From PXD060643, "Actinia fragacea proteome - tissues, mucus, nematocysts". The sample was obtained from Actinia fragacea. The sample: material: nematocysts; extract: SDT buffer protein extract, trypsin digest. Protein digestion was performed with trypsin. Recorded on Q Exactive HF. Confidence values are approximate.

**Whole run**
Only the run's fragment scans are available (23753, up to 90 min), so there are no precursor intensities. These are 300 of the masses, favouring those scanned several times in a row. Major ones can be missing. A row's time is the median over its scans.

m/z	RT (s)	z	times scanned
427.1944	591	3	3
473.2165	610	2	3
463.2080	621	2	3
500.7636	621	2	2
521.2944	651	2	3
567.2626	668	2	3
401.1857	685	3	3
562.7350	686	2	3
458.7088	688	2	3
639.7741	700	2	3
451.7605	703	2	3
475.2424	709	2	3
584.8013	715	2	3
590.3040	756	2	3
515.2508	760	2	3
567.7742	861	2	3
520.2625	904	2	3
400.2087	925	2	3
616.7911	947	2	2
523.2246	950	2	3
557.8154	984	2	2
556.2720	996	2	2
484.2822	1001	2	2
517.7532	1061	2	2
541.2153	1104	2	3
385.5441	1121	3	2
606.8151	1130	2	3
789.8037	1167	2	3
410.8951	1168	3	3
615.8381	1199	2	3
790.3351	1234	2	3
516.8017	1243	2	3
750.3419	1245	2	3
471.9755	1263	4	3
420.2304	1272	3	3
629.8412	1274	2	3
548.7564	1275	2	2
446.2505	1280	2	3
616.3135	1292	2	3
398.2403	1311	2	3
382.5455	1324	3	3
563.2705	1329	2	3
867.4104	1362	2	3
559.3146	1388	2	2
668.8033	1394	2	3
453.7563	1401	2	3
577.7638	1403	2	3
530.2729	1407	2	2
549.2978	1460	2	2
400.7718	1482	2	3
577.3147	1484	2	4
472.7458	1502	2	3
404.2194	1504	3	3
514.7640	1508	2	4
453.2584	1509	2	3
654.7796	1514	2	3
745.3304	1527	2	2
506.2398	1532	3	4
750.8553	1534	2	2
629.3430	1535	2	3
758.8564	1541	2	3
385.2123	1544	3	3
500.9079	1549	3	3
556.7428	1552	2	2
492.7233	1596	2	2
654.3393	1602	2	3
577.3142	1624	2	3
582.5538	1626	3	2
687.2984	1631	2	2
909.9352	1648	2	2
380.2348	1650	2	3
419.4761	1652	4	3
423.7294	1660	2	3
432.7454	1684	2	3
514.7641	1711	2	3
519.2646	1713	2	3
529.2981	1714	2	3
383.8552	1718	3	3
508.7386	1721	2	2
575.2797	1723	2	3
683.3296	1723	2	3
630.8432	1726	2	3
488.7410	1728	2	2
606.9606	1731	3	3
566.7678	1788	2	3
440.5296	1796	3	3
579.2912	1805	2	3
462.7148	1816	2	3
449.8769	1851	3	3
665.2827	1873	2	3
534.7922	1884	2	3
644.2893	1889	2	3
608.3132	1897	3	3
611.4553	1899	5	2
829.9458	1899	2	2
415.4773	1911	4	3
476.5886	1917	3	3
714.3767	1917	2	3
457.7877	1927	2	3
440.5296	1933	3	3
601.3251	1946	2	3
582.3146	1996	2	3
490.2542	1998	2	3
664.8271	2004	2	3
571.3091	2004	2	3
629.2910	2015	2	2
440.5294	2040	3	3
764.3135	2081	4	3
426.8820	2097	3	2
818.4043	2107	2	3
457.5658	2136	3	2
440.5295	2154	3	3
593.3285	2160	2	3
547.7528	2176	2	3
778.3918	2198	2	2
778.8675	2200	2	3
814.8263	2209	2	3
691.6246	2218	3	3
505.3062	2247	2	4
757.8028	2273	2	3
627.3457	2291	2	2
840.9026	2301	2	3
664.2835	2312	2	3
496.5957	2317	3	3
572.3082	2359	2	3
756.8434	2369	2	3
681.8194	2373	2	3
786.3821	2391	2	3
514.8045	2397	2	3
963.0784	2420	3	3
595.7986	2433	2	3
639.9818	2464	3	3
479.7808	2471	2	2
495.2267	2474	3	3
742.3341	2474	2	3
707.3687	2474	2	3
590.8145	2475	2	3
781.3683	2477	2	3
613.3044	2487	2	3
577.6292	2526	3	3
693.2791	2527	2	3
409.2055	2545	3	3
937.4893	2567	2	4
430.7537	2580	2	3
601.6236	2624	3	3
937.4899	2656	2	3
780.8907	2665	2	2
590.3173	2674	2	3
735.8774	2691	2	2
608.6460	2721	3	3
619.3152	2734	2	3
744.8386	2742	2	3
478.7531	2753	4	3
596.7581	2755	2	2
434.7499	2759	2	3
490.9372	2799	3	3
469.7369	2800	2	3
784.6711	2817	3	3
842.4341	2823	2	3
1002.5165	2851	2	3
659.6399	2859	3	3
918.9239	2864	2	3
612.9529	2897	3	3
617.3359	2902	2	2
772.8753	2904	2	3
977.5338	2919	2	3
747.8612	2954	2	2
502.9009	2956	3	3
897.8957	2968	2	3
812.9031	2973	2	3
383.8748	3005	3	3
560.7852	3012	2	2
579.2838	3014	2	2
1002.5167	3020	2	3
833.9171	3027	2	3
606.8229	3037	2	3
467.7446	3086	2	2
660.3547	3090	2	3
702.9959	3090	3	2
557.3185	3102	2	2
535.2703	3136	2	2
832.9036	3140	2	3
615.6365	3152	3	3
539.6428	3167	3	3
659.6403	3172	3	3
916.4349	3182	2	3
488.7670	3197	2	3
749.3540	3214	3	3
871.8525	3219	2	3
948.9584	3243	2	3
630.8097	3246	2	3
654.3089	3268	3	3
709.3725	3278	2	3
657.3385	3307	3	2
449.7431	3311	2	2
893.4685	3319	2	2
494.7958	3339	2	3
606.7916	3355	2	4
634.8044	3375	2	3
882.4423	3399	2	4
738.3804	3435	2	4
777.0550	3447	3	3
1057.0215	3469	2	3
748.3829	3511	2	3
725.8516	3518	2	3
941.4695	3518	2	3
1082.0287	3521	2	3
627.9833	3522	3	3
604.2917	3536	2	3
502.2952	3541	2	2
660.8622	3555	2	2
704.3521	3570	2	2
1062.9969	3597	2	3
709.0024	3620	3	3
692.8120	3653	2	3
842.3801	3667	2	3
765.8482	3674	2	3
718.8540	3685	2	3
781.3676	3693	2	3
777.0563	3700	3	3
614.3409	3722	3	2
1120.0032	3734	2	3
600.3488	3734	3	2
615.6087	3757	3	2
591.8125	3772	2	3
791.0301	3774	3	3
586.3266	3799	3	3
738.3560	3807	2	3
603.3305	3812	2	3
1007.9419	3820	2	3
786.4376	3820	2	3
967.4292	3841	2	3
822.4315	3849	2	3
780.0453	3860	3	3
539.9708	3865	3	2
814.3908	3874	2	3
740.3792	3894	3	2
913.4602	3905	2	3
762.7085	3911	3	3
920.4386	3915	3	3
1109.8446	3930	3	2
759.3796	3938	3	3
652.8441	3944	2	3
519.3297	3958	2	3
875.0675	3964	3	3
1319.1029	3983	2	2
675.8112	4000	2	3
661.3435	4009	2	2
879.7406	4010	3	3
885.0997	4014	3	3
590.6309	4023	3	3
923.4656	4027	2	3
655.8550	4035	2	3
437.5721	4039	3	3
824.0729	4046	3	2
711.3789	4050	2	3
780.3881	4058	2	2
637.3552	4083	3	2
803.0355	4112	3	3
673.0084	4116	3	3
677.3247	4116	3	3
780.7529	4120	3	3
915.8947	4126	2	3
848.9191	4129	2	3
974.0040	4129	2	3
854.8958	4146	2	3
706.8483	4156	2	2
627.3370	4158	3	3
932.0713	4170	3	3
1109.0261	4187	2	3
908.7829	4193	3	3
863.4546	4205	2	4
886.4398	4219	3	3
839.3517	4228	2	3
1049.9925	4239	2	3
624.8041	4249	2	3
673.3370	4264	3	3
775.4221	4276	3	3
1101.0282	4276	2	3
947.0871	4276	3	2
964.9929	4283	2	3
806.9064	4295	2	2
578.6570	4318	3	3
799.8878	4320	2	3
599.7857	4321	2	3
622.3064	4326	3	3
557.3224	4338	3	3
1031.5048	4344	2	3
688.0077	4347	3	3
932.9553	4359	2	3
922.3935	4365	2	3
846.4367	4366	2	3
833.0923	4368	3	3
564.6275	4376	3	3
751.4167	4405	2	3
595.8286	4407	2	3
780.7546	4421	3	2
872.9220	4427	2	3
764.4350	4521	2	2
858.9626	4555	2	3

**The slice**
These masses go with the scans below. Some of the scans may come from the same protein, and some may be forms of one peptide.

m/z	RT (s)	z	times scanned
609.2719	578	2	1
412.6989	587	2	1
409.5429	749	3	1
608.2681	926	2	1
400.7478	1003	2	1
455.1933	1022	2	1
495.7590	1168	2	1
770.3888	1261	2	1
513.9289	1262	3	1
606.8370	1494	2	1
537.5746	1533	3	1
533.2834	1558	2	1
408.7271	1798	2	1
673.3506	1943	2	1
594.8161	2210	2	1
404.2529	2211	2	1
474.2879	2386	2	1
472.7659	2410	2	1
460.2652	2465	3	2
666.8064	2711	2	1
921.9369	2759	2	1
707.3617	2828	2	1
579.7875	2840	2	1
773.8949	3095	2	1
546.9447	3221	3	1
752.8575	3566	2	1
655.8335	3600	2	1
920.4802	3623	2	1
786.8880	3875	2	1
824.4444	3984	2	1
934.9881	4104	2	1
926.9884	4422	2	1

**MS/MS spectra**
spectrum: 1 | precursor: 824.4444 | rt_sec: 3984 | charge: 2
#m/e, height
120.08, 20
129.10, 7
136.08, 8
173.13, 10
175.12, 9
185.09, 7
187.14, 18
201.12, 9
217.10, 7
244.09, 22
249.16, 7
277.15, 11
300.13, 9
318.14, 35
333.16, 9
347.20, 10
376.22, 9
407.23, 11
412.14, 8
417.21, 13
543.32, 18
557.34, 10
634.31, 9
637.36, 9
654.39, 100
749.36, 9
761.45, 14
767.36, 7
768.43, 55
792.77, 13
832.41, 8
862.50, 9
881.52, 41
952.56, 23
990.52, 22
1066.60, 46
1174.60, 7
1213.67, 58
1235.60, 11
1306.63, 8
Fragment matches: immonium F = 120.08, TV-CO internal = 173.13, y1 = 175.12, TV internal = 201.12, b2-H2O = 217.10, b3-H2O = 318.14, FNA internal = 333.16, y3 = 347.20, b4-H2O = 417.21, y5 = 557.34, y6-NH3 = 637.36, y6 = 654.39, b7-H2O = 749.36, b7 = 767.36, y7 = 768.43, y8 = 881.52, y9 = 952.56, y10 = 1066.60, y11 = 1213.67
Ranking:
- FSTVFNAINPPITAR 0.99
Likely also present: YIVVAGITPTPFGEGK [z=2] - b2 = 277.15, b3 = 376.22, y6 = 634.31, y8 = 832.41, y12 = 1174.60

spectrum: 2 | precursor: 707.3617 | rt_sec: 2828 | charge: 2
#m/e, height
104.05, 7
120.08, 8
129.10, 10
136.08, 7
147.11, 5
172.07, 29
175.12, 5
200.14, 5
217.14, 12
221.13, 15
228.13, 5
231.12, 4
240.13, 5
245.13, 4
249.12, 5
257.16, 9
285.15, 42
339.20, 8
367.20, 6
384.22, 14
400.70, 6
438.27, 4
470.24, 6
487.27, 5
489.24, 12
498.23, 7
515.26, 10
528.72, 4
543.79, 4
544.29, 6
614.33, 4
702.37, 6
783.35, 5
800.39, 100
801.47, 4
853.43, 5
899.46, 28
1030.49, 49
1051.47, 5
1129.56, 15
Fragment matches: immonium M = 104.05, b2 = 172.07, y1 = 175.12, NL-CO internal = 200.14, NL internal = 228.13, VM internal = 231.12, a3 = 257.16, b3 = 285.15, b4-NH3 = 367.20, b4 = 384.22, y7^2 = 400.70, a5 = 487.27, y4 = 489.24, b5-NH3 = 498.23, b5 = 515.26, b6 = 614.33, y7-NH3 = 783.35, y7 = 800.39, y8 = 899.46, y9 = 1030.49, y10 = 1129.56
Ranking:
- GNLVMVPVDENAR 0.99

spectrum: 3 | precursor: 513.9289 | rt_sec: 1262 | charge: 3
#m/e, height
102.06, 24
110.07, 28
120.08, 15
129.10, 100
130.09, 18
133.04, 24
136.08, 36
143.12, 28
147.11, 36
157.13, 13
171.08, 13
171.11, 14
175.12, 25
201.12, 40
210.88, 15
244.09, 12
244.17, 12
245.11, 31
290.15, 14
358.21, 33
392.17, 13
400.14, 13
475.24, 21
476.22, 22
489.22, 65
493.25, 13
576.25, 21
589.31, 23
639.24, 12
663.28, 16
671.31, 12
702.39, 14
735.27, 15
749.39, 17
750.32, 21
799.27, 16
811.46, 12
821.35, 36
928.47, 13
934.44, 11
Fragment matches: immonium H = 110.07, immonium C(cam) = 133.04, y1 = 175.12, y4^2 = 245.11, y3 = 392.17, b4-H2O = 475.24, b4-NH3 = 476.22, y4 = 489.22, b4 = 493.25, y5 = 576.25, b5-NH3 = 589.31, y6 = 663.28, b6-NH3 = 702.39, y7 = 750.32, y8 = 821.35, y9 = 934.44
Ranking:
- QVQHILASSSPC(cam)GR 0.99

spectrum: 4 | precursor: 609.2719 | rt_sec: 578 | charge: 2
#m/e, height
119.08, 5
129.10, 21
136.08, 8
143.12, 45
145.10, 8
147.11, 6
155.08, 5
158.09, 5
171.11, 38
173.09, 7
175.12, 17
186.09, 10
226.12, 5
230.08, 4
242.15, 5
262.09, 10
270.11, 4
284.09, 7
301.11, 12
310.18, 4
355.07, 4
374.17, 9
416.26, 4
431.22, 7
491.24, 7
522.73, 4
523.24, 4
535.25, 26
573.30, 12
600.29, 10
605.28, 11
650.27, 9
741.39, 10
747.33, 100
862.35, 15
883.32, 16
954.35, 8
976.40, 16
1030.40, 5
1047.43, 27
Fragment matches: a2 = 143.12, y1-NH3 = 158.09, b2 = 171.11, y1 = 175.12, AN internal = 186.09, ND internal = 230.08, b3 = 242.15, AND internal = 301.11, y7^2 = 374.17, y5 = 535.25, y6 = 650.27, y7 = 747.33, y8 = 862.35, y9 = 976.40, y10-NH3 = 1030.40, y10 = 1047.43
Ranking:
- AVANDPDSSGER 0.99

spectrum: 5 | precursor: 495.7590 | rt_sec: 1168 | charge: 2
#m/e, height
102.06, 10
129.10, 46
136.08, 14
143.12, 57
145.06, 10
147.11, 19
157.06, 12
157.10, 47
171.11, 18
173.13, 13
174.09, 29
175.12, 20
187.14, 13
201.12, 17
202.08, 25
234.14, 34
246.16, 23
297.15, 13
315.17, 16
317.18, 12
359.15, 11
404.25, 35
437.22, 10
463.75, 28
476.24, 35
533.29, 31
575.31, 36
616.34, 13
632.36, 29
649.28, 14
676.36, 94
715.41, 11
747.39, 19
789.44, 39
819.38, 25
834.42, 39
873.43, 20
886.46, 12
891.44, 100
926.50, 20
Fragment matches: immonium E = 102.06, a2 = 129.10, GI-CO internal = 143.12, GS internal = 145.06, y1 = 147.11, b2 = 157.10, GI internal = 171.11, IS-CO internal = 173.13, IS internal = 201.12, y2 = 234.14, b4 = 359.15, y4 = 404.25, y9-H2O^2 = 437.22, y5 = 533.29, y6 = 632.36, y7 = 747.39, y8 = 834.42, y9-H2O = 873.43, y9 = 891.44
Ranking:
- VGSDVEGISK 0.99

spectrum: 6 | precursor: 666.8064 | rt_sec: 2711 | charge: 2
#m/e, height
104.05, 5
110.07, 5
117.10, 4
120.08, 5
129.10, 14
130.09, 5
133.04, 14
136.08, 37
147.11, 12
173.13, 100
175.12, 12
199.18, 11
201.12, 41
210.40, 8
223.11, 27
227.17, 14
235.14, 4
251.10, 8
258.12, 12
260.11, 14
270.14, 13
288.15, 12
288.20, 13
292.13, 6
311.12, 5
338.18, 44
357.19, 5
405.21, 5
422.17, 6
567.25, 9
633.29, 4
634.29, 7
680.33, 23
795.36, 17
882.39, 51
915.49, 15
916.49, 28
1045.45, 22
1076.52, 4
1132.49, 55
Fragment matches: immonium Y = 136.08, a2 = 173.13, y1 = 175.12, b2 = 201.12, SY-CO internal = 223.11, SY internal = 251.10, b3-H2O = 270.14, b3 = 288.15, y2 = 338.18, y4 = 567.25, y5 = 680.33, y6 = 795.36, y7 = 882.39, y8 = 1045.45, y9 = 1132.49
Ranking:
- SLSYSDLNDYR 0.99

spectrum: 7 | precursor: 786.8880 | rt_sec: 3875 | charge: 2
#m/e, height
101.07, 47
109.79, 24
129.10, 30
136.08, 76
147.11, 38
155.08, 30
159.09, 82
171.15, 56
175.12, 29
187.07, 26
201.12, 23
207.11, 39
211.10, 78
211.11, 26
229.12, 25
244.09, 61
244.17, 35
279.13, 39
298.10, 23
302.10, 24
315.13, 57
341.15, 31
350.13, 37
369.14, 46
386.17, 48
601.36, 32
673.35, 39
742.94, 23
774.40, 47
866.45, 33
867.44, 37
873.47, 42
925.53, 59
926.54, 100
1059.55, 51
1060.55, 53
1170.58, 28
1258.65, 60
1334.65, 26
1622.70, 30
Fragment matches: a1 = 101.07, y1-H2O = 129.10, immonium Y = 136.08, y1 = 147.11, immonium W = 159.09, DA internal = 187.07, VT internal = 201.12, b2 = 244.09, b3-NH3 = 298.10, b3 = 315.13, b4-NH3 = 369.14, b4 = 386.17, y5 = 673.35, y6 = 774.40, y7 = 873.47, y8 = 1059.55, y8 isotope = 1060.55, y9-NH3 = 1170.58, y10 = 1258.65
Ranking:
- QDAAQWVTSYYIK 0.99

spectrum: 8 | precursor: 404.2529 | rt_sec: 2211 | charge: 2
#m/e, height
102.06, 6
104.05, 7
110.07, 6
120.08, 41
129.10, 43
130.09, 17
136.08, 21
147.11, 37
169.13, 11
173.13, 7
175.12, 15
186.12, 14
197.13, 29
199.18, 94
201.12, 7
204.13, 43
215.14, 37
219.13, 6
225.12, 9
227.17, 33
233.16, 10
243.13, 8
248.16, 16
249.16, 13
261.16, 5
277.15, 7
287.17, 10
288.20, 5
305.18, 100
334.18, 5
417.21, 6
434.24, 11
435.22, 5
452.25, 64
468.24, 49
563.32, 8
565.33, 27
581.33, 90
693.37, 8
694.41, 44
Fragment matches: y1-H2O = 129.10, y1-NH3 = 130.09, immonium Y = 136.08, y1 = 147.11, a2 = 199.18, b2 = 227.17, y2 = 248.16, LY-CO internal = 249.16, LY internal = 277.15, y3-H2O = 287.17, y3 = 305.18, LYG internal = 334.18, LYGT internal = 435.22, y4 = 468.24, y5-H2O = 563.32, y5 = 581.33, y6 = 694.41
Ranking:
- LLLYGTK 0.98

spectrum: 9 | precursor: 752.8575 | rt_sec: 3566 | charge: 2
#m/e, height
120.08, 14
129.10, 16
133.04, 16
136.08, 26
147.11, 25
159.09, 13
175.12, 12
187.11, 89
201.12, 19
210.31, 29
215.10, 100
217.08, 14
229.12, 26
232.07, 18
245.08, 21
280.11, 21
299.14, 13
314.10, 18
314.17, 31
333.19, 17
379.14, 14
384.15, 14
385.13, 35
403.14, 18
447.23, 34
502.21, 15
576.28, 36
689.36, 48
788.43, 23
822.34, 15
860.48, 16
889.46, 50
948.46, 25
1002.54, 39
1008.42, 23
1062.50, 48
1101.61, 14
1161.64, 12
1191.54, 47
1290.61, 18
Fragment matches: y1-H2O = 129.10, immonium C(cam) = 133.04, y1 = 147.11, immonium W = 159.09, a2 = 187.11, VE-CO internal = 201.12, b2 = 215.10, VE internal = 229.12, b3 = 314.17, y2 = 333.19, y3 = 447.23, y4 = 576.28, y5 = 689.36, y6 = 788.43, y7 = 948.46, y8 = 1062.50, y9 = 1191.54, y10 = 1290.61
Ranking:
- DVVENC(cam)VLENWK 0.99

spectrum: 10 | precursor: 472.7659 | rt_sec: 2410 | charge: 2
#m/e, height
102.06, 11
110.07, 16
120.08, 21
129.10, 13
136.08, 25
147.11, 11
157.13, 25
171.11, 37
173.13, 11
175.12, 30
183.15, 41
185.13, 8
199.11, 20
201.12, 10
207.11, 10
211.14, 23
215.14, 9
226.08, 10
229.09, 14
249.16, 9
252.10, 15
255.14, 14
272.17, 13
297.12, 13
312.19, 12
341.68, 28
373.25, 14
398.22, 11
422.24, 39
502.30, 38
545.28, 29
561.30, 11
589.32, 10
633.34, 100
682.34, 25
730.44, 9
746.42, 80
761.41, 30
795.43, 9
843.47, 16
Fragment matches: immonium E = 102.06, a2 = 171.11, y1 = 175.12, PL-CO internal = 183.15, b2 = 199.11, PL internal = 211.14, b3 = 312.19, y3 = 373.25, y7^2 = 422.24, y4 = 502.30, y5 = 633.34, y6 = 746.42, y7 = 843.47
Ranking:
- TPLMEVVR 0.99

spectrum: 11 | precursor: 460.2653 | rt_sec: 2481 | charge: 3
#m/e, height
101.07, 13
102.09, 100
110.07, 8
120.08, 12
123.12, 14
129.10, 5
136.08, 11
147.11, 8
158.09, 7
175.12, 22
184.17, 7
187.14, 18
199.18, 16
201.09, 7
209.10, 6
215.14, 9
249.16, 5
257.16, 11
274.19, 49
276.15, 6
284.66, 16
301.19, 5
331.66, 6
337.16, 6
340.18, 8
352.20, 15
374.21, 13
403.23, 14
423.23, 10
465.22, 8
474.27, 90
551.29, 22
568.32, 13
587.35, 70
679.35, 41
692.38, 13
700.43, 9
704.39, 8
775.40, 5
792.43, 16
Fragment matches: a2 = 101.07, immonium F = 120.08, y1-NH3 = 158.09, y1 = 175.12, y5-NH3^2 = 331.66, y5^2 = 340.18, FVLN internal = 474.27, b6 = 587.35, y5 = 679.35, b7 = 700.43, y6-NH3 = 775.40, y6 = 792.43
Ranking:
- AGIVFVLNDFKR 0.90

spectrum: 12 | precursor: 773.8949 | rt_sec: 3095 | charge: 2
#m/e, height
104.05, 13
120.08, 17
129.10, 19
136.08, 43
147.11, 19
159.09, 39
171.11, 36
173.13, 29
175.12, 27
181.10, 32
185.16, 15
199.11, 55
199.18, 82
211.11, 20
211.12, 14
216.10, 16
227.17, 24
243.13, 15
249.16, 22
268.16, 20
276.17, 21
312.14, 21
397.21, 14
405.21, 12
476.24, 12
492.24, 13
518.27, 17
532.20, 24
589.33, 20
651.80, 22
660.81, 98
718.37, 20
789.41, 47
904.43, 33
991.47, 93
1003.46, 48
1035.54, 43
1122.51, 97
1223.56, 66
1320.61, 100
Fragment matches: immonium M = 104.05, PT-CO internal = 171.11, y1 = 175.12, PT-H2O internal = 181.10, PT internal = 199.11, a2 = 199.18, b2 = 227.17, EI internal = 243.13, y2 = 276.17, y3 = 405.21, y4 = 476.24, PTMSD internal = 532.20, y5 = 589.33, y12-H2O^2 = 651.80, y12^2 = 660.81, y6 = 718.37, y7 = 789.41, y8 = 904.43, y9 = 991.47, y10 = 1122.51, y11 = 1223.56, y12 = 1320.61
Ranking:
- LIPTMSDAEIAETR 0.99

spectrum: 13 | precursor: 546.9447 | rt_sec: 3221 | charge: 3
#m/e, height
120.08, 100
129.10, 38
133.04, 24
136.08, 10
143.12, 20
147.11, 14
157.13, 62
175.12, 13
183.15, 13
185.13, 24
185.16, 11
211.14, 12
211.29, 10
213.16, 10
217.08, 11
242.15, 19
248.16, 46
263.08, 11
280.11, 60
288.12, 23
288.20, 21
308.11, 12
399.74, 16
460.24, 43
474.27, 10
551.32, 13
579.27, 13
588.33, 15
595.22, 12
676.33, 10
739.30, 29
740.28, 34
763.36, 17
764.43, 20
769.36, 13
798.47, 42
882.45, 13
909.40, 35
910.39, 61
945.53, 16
Fragment matches: immonium F = 120.08, y1-H2O = 129.10, a1 = 133.04, y1 = 147.11, PI-CO internal = 183.15, PI internal = 211.14, TD internal = 217.08, y2 = 248.16, a2 = 280.11, TDA internal = 288.12, b2 = 308.11, y7^2 = 399.74, y4 = 460.24, PIKPD internal = 551.32, y5 = 588.33, b5 = 595.22, y7 = 798.47, y8 = 945.53
Ranking:
- C(cam)FTDAVFPIKPDTK 0.99

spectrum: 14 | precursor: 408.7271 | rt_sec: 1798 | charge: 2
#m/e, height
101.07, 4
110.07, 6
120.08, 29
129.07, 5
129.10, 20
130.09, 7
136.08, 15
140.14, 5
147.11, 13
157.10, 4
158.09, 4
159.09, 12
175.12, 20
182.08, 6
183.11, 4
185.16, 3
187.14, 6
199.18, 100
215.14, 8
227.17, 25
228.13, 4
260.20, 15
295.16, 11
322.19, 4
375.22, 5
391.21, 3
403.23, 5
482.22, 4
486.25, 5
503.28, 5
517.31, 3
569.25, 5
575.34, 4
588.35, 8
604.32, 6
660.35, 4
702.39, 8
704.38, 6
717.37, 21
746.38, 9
Fragment matches: a2 = 129.10, y1-NH3 = 130.09, y1 = 147.11, b2 = 157.10, GGL internal = 228.13, y2 = 260.20, y3 = 375.22, y6 = 660.35, y7 = 717.37
Ranking:
- VGGLDDLK 0.99

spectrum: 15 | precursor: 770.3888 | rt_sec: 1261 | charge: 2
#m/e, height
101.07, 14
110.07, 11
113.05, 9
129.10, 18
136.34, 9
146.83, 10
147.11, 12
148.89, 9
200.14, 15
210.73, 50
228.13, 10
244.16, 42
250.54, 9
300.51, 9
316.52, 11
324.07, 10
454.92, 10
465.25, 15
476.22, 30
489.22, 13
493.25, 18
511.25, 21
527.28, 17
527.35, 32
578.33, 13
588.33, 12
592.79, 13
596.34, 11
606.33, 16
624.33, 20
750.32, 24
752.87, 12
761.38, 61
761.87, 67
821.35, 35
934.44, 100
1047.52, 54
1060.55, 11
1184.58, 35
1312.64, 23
Same neutral mass as scan 3, in a different charge state and at about the same time. Shared peaks include scan 3's b4, y4, y7, y8 and y9.
Fragment matches: a1 = 101.07, immonium H = 110.07, a2 = 200.14, b2 = 228.13, a4 = 465.25, b4-NH3 = 476.22, y4 = 489.22, b4 = 493.25, a5 = 578.33, b5-H2O = 588.33, y11^2 = 592.79, b5 = 606.33, y7 = 750.32, p-H2O^2 = 761.38, p-NH3^2 = 761.87, y8 = 821.35, y9 = 934.44, y10 = 1047.52, y11 = 1184.58, y12 = 1312.64
Ranking:
- QVQHILASSSPC(cam)GR 0.99

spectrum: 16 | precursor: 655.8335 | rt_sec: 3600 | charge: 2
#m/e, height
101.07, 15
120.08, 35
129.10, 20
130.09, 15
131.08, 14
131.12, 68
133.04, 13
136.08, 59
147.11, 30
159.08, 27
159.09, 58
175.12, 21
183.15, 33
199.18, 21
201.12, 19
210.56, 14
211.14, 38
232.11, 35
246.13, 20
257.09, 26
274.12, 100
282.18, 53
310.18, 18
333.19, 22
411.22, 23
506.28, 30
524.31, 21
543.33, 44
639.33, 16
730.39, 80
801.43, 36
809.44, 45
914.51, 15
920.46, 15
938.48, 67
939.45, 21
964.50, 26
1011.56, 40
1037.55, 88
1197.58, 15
Fragment matches: y1-H2O = 129.10, y1-NH3 = 130.09, immonium C(cam) = 133.04, immonium Y = 136.08, y1 = 147.11, a2 = 246.13, b2 = 274.12, y2 = 310.18, y3 = 411.22, y4 = 524.31, y5 = 639.33, y7 = 809.44, y8 = 938.48, y9 = 1037.55, y10 = 1197.58
Ranking:
- LC(cam)VEGLDLTYK 0.90

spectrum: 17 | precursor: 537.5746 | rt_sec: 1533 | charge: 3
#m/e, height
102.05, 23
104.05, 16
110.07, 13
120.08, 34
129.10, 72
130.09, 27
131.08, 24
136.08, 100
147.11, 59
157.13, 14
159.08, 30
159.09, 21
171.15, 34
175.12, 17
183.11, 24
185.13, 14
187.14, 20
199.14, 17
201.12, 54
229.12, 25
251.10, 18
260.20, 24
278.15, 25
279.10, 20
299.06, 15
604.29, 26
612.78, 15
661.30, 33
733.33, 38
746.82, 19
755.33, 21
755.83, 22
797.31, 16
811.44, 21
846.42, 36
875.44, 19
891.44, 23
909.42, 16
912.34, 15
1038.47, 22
Fragment matches: immonium E = 102.05, immonium F = 120.08, y1-H2O = 129.10, y1-NH3 = 130.09, a2 = 131.08, y1 = 147.11, b2 = 159.08, immonium W = 159.09, y9^2 = 612.78, y12-NH3^2 = 746.82, y12^2 = 755.33, y12^2 isotope = 755.83, y7 = 909.42, y8 = 1038.47
Ranking:
- TGNNWEDKENFEK 0.99

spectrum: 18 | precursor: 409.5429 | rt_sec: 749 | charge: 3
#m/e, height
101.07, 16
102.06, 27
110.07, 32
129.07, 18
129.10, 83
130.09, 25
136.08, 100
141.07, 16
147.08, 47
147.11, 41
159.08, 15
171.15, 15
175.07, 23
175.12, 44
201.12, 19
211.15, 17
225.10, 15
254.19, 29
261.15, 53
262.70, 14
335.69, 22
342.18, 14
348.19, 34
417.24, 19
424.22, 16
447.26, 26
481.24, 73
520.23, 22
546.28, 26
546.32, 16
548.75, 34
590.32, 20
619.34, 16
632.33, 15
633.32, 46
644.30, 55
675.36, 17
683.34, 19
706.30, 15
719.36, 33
Fragment matches: immonium Q = 101.07, immonium E = 102.06, immonium H = 110.07, y1 = 175.12, y5^2 = 342.18, y3 = 417.24, y4 = 546.28, y9-NH3^2 = 548.75, y5 = 683.34
Ranking:
- IQNSTHELER 0.90
Likely also present: KKVPVEVVSNK [z=3] - y1 = 147.11, y2 = 261.15, y3 = 348.19, y4 = 447.26, y5 = 546.32, y6 = 675.36

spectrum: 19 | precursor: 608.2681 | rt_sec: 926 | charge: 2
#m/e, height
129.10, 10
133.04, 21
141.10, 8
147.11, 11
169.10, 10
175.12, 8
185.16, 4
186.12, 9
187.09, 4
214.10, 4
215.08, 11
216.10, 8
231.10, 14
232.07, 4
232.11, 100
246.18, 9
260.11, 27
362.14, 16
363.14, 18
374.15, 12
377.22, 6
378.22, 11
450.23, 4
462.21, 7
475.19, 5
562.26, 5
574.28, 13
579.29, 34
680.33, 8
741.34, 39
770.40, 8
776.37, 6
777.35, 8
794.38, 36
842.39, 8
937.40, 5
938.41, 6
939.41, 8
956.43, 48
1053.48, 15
Fragment matches: -
Ranking: no confident match

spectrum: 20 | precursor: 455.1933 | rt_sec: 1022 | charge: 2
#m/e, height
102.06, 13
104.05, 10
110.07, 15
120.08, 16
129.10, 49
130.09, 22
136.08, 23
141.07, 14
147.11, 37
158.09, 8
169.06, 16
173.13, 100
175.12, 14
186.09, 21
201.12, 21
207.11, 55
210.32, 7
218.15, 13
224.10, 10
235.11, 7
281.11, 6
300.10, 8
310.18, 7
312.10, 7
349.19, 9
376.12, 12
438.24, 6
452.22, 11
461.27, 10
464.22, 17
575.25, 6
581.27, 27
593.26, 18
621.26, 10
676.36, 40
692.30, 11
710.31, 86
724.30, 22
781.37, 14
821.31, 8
Fragment matches: immonium E = 102.06, immonium M = 104.05, y1-H2O = 129.10, y1-NH3 = 130.09, y1 = 147.11, a2 = 158.09, b2-NH3 = 169.06, b2 = 186.09, y2-NH3 = 201.12, y2 = 218.15, b3-NH3 = 300.10, y3 = 349.19, MED internal = 376.12, y4 = 464.22, y5-H2O = 575.25, y5 = 593.26, y6 = 724.30, y7-NH3 = 821.31
Ranking:
- ANMEDMAK 0.99

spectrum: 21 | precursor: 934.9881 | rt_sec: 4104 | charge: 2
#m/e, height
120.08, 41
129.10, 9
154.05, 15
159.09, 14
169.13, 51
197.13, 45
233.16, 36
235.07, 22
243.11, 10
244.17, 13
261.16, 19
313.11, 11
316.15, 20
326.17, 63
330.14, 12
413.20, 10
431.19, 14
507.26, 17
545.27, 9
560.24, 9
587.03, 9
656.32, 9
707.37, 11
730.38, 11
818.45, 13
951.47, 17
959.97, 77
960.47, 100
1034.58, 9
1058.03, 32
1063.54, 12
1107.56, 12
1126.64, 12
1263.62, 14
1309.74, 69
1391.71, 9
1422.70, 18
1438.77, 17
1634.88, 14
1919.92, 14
Fragment matches: y1-H2O = 129.10, b2 = 235.07, b4 = 431.19, b5 = 560.24, y12 = 1309.74, y13 = 1438.77, y15 = 1634.88
Ranking:
- SM(ox)PVEPSPLALQDLVEK 0.60
- something unlisted 0.40
Likely also present: FLSNGAVPVPSIDDKAELQDSISC(cam)LK [z=3] - b2 = 261.16, y4 = 507.26, y6 = 707.37, y9 = 1063.54, y11 = 1263.62, y12 = 1391.71

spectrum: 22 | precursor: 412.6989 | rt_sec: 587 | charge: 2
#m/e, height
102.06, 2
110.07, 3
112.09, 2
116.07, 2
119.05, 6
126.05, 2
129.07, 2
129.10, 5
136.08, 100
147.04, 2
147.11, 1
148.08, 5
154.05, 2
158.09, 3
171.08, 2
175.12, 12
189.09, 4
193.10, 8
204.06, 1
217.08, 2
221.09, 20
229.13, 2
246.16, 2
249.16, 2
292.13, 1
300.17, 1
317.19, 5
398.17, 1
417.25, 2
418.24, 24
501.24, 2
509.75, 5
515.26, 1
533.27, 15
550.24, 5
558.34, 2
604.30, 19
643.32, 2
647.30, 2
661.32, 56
Fragment matches: immonium R-NH3 = 112.09, GA internal = 129.07, immonium Y = 136.08, y1-NH3 = 158.09, y1 = 175.12, N(deam)T-CO internal = 189.09, a2 = 193.10, N(deam)T internal = 217.08, b2 = 221.09, y2-NH3 = 229.13, y2 = 246.16, b3 = 292.13, y3-NH3 = 300.17, y3 = 317.19, y4 = 418.24, y5-H2O = 515.26, y5 = 533.27, y6 = 604.30, y7-H2O = 643.32, y7 = 661.32
Ranking:
- YGAN(deam)TAAR 0.99

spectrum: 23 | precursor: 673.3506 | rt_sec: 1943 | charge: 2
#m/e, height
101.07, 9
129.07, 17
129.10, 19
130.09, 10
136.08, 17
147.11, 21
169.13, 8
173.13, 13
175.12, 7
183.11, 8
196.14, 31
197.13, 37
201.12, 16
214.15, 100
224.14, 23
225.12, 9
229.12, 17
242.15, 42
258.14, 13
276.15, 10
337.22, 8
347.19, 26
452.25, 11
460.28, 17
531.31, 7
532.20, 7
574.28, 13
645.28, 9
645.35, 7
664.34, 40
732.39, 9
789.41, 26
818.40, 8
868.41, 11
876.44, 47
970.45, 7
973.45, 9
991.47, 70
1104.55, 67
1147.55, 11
Fragment matches: a1 = 101.07, y1-H2O = 129.10, y1-NH3 = 130.09, y1 = 147.11, ID-CO internal = 201.12, a2 = 214.15, b2-H2O = 224.14, b2-NH3 = 225.12, ID internal = 229.12, b2 = 242.15, y2-H2O = 258.14, y2 = 276.15, b3-H2O = 337.22, y3 = 347.19, b4-H2O = 452.25, y4 = 460.28, y5 = 531.31, y6 = 645.35, p-H2O^2 = 664.34, y7 = 732.39, y8 = 789.41, b9-H2O = 868.41, y9 = 876.44, y10-H2O = 973.45, y10 = 991.47, y11 = 1104.55
Ranking:
- QIIDSGSNALAEK 0.99

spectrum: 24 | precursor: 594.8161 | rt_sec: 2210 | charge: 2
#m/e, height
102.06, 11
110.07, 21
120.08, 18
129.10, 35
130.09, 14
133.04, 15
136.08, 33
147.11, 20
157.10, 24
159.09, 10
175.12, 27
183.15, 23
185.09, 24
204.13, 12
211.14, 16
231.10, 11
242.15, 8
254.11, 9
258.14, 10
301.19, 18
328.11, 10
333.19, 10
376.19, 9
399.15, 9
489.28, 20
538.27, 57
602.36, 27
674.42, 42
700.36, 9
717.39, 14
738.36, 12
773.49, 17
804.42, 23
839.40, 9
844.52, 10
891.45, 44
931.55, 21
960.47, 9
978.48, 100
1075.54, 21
Fragment matches: PS-CO internal = 157.10, y1 = 175.12, a2 = 183.15, PS internal = 185.09, b2 = 211.14, y3 = 376.19, y4 = 489.28, y10^2 = 538.27, y5 = 602.36, y6 = 717.39, y7 = 804.42, y8 = 891.45, y9-H2O = 960.47, y9 = 978.48, y10 = 1075.54
Ranking:
- LPSSSDIINSR 0.99

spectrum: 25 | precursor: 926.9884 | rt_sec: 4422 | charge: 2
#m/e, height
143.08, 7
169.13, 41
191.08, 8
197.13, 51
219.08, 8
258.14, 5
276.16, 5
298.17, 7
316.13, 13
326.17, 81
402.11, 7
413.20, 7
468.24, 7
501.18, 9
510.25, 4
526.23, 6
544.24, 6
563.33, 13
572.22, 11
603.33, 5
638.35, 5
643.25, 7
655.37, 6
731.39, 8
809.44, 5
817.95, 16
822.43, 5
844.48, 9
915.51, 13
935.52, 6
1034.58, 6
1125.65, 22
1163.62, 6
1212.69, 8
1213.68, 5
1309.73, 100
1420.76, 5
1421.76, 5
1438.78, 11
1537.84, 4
Fragment matches: PV-CO internal = 169.13, a2 = 191.08, PV internal = 197.13, b2 = 219.08, y2-H2O = 258.14, y2 = 276.16, SPL internal = 298.17, b3 = 316.13, PVE internal = 326.17, VEPS internal = 413.20, PVEPS internal = 510.25, b5-H2O = 526.23, b5 = 544.24, y10^2 = 563.33, y5 = 603.33, PLALQD internal = 638.35, y12^2 = 655.37, y6 = 731.39, y15-NH3^2 = 809.44, y15^2 = 817.95, y7 = 844.48, y8 = 915.51, y10 = 1125.65, y11 = 1212.69, y12 = 1309.73, y13-H2O = 1420.76, y13-NH3 = 1421.76, y13 = 1438.78, y14 = 1537.84
Ranking:
- SMPVEPSPLALQDLVEK 0.99

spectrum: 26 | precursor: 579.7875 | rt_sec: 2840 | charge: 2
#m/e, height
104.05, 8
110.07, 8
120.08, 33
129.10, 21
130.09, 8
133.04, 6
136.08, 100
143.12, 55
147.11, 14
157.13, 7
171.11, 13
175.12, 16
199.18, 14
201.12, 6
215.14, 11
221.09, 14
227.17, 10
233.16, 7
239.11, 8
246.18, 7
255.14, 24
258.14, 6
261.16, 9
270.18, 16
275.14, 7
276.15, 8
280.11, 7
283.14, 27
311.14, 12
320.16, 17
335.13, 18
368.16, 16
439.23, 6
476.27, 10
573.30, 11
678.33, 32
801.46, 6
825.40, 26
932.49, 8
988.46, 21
Fragment matches: immonium F = 120.08, y1-H2O = 129.10, y1-NH3 = 130.09, immonium Y = 136.08, a2 = 143.12, y1 = 147.11, b2 = 171.11, SL internal = 201.12, y2-H2O = 258.14, y2 = 276.15, YF-CO internal = 283.14, YF internal = 311.14, y4 = 476.27, y6 = 678.33, y7 = 825.40, y8 = 988.46
Ranking:
- GIYFSDSLEK 0.99

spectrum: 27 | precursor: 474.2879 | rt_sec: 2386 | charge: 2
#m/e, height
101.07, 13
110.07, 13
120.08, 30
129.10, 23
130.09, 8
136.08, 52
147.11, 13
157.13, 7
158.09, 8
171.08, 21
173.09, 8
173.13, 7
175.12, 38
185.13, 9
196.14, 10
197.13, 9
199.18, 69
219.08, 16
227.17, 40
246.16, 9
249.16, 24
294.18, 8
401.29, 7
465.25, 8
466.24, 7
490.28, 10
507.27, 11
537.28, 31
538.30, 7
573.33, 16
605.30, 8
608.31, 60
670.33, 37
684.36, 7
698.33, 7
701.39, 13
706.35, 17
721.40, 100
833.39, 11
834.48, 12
Fragment matches: immonium Q = 101.07, immonium Y = 136.08, LA-CO internal = 157.13, y1-NH3 = 158.09, y1 = 175.12, LA internal = 185.13, a2 = 199.18, b2 = 227.17, y3 = 466.24, y4 = 537.28, y5 = 608.31, y6 = 721.40, y7 = 834.48
Ranking:
- LLLAAQYR 0.99

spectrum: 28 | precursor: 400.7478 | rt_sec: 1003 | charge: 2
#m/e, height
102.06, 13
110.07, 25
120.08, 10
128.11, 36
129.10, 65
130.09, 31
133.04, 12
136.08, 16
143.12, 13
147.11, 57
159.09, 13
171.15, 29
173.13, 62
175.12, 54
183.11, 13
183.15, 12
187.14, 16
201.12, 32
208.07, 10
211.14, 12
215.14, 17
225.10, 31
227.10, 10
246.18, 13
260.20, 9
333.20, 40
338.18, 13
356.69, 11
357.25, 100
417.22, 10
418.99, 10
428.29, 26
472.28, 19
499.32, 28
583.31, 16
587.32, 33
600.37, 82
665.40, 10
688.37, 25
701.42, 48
Fragment matches: y1-H2O = 129.10, y1-NH3 = 130.09, y1 = 147.11, a2 = 173.13, b2-H2O = 183.11, PL-CO internal = 183.15, b2 = 201.12, PL internal = 211.14, y2 = 260.20, y3 = 357.25, y4 = 428.29, y5 = 499.32, y6 = 600.37, y7 = 701.42
Ranking:
- VTTAAPLK 0.99

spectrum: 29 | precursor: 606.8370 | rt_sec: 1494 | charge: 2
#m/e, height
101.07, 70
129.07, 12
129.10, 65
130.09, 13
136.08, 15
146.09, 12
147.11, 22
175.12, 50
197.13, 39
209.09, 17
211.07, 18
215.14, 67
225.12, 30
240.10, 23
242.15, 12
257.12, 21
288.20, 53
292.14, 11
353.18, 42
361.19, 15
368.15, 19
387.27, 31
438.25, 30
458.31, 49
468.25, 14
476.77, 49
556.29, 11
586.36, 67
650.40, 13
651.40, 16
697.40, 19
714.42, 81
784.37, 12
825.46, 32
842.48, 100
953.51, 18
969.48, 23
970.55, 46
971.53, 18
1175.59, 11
Fragment matches: immonium Q = 101.07, y1 = 175.12, a2 = 215.14, b2-H2O = 225.12, LQ internal = 242.15, QQ internal = 257.12, y2 = 288.20, b3-H2O = 353.18, y3 = 387.27, y4 = 458.31, y5 = 586.36, y6-NH3 = 697.40, y6 = 714.42, y7-NH3 = 825.46, y7 = 842.48, y8-NH3 = 953.51, y8 = 970.55
Ranking:
- ELQQQQAVLR 0.99

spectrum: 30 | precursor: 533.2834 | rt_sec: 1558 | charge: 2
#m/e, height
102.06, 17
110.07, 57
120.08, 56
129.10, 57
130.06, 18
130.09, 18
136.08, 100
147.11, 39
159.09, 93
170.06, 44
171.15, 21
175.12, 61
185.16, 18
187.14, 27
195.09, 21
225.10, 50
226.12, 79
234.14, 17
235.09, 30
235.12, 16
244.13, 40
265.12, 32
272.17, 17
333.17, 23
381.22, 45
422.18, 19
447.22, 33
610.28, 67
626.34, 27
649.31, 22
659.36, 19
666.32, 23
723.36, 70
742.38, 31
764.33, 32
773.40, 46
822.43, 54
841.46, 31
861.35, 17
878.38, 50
Fragment matches: y1-H2O = 129.10, y1-NH3 = 130.09, immonium Y = 136.08, y1 = 147.11, b3-H2O = 226.12, b3 = 244.13, y3 = 333.17, y4 = 447.22, y5 = 610.28, y6 = 723.36, y7 = 822.43
Ranking:
- GSVVIYNADK 0.99

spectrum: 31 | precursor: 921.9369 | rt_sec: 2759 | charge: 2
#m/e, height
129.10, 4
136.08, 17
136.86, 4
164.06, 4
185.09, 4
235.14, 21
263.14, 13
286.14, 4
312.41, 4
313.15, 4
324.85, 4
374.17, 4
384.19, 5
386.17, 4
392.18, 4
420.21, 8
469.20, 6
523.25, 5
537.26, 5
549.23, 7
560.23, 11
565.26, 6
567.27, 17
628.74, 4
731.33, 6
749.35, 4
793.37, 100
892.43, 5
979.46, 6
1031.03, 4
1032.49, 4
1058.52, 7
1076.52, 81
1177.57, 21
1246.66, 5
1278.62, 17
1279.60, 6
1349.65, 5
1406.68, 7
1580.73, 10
Fragment matches: y1-H2O = 129.10, immonium Y = 136.08, PS internal = 185.09, a2 = 235.14, b2 = 263.14, TPS internal = 286.14, PEF internal = 374.17, y4 = 420.21, a6 = 537.26, PEFGE internal = 560.23, b6 = 565.26, y5 = 567.27, b8-H2O = 749.35, y7 = 793.37, y8 = 892.43, y9 = 979.46, b11-H2O = 1032.49, y10-H2O = 1058.52, y10 = 1076.52, y11 = 1177.57, y12 = 1278.62, y13 = 1349.65, y14 = 1406.68, y16 = 1580.73
Ranking:
- VYSSGATTPSVPEFGESK 0.90

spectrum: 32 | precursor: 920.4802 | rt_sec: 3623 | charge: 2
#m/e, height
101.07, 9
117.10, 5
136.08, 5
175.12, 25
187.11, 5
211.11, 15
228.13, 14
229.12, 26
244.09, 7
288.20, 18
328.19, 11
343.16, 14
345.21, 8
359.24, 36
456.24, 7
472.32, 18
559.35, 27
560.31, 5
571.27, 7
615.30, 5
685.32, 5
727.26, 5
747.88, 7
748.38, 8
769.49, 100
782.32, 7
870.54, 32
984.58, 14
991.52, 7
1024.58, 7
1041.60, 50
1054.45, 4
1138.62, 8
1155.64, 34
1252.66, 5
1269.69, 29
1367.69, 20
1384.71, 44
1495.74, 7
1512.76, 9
Fragment matches: immonium Q = 101.07, y1 = 175.12, b2-H2O = 211.11, VQ internal = 228.13, b2 = 229.12, QD internal = 244.09, y2 = 288.20, b3 = 328.19, DVQ internal = 343.16, y3 = 359.24, b4 = 456.24, y4 = 472.32, y5 = 559.35, b5 = 571.27, b6 = 685.32, y14-H2O^2 = 747.88, y14-NH3^2 = 748.38, y7 = 769.49, b7-NH3 = 782.32, y8 = 870.54, y9 = 984.58, y10-NH3 = 1024.58, y10 = 1041.60, y11-NH3 = 1138.62, y11 = 1155.64, y12-NH3 = 1252.66, y12 = 1269.69, y13-NH3 = 1367.69, y13 = 1384.71, y14-NH3 = 1495.74, y14 = 1512.76
Ranking:
- LDVQDNNGNTPLSLAIR 0.99

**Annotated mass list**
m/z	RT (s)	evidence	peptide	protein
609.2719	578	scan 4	AVANDPDSSGER	Poly [ADP-ribose] polymerase (A0A6P8IH89)
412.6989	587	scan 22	YGAN(deam)TAAR	Poly [ADP-ribose] polymerase (A0A6P8IH89)
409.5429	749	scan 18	IQNSTHELER	Protein transport protein Sec31A (A0A6P8HC51)
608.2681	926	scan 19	no label	-
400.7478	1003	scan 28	VTTAAPLK	Protein transport protein Sec31A (A0A6P8HC51)
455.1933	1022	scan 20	ANMEDMAK	Poly [ADP-ribose] polymerase (A0A6P8IH89)
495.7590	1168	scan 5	VGSDVEGISK	Uncharacterized protein LOC116307088 (A0A6P8J0U0)
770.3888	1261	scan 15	QVQHILASSSPC(cam)GR	Protein transport protein Sec31A (A0A6P8HC51)
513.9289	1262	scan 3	QVQHILASSSPC(cam)GR	Protein transport protein Sec31A (A0A6P8HC51)
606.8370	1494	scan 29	ELQQQQAVLR	Heterogeneous nuclear ribonucleoprotein D-like isoform X6 (A0A6P8HJM9)
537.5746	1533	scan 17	TGNNWEDKENFEK	Poly [ADP-ribose] polymerase (A0A6P8IH89)
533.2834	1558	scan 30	GSVVIYNADK	Protein transport protein Sec31A (A0A6P8HC51)
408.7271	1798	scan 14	VGGLDDLK	Poly [ADP-ribose] polymerase (A0A6P8IH89)
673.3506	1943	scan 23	QIIDSGSNALAEK	Protein transport protein Sec31A (A0A6P8HC51)
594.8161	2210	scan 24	LPSSSDIINSR	Poly [ADP-ribose] polymerase (A0A6P8IH89)
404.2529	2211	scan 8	LLLYGTK	Poly [ADP-ribose] polymerase (A0A6P8IH89)
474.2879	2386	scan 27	LLLAAQYR	Poly [ADP-ribose] polymerase (A0A6P8IH89)
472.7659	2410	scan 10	TPLMEVVR	Poly [ADP-ribose] polymerase (A0A6P8IH89)
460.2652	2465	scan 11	AGIVFVLNDFKR	Zinc finger ZZ-type and EF-hand domain-containing protein 1-like (A0A6P8IM40)
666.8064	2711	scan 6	SLSYSDLNDYR	Poly [ADP-ribose] polymerase (A0A6P8IH89)
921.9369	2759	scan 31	VYSSGATTPSVPEFGESK	Protein transport protein Sec31A (A0A6P8HC51)
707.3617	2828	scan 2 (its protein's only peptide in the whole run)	GNLVMVPVDENAR	Uncharacterized protein LOC116287325 (A0A6P8H330) (rests on one peptide)
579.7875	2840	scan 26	GIYFSDSLEK	Poly [ADP-ribose] polymerase (A0A6P8IH89)
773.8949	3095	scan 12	LIPTMSDAEIAETR	Zinc finger ZZ-type and EF-hand domain-containing protein 1-like (A0A6P8IM40)
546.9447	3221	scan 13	C(cam)FTDAVFPIKPDTK	Uncharacterized protein LOC116307088 (A0A6P8J0U0)
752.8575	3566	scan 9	DVVENC(cam)VLENWK	Protein transport protein Sec31A (A0A6P8HC51)
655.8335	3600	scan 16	LC(cam)VEGLDLTYK	L-2-hydroxyglutarate dehydrogenase, mitochondrial (A0A6P8INK2)
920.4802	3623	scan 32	LDVQDNNGNTPLSLAIR	Poly [ADP-ribose] polymerase (A0A6P8IH89)
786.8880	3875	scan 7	QDAAQWVTSYYIK	Uncharacterized protein LOC116296302 (A0A6P8I5E5)
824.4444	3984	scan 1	FSTVFNAINPPITAR	Uncharacterized protein LOC116296302 (A0A6P8I5E5)
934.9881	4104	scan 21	SM(ox)PVEPSPLALQDLVEK (uncertain)	Protein transport protein Sec31A (A0A6P8HC51), if the peptide is right
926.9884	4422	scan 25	SMPVEPSPLALQDLVEK	Protein transport protein Sec31A (A0A6P8HC51)

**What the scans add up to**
- Scans 1 and 7: 2 peptides of Uncharacterized protein LOC116296302 (LOC116296302, A0A6P8I5E5, Actinia tenebrosa). These scans cover residues 175-189 and 755-767 of its 1373 residues.
- Scans 3, 9, 15, 18, 23, 25, 28, 30 and 31: 8 peptides of Protein transport protein Sec31A (LOC116289901, A0A6P8HC51, Actinia tenebrosa). These scans cover residues 96-105, 180-193, 377-384, 453-462, 536-553, 673-684, 741-757 and 771-783 of its 1257 residues. Scan 21 may belong here too.
- Scans 4, 6, 8, 10, 14, 17, 20, 22, 24, 26, 27 and 32: 12 peptides of Poly [ADP-ribose] polymerase (LOC116301314, A0A6P8IH89, Actinia tenebrosa). These scans cover residues 183-193, 275-286, 335-342, 423-439, 669-676, 714-736, 980-992, 1157-1164 and 1275-1295 of its 1405 residues.
- Scans 5 and 13: 2 peptides of Uncharacterized protein LOC116307088 (LOC116307088, A0A6P8J0U0, Actinia tenebrosa). These scans cover residues 102-111 and 160-173 of its 354 residues.
- Scans 11 and 12: 2 peptides of Zinc finger ZZ-type and EF-hand domain-containing protein 1-like (LOC116302687, A0A6P8IM40, Actinia tenebrosa). These scans cover residues 589-600 and 2582-2595 of its 3049 residues.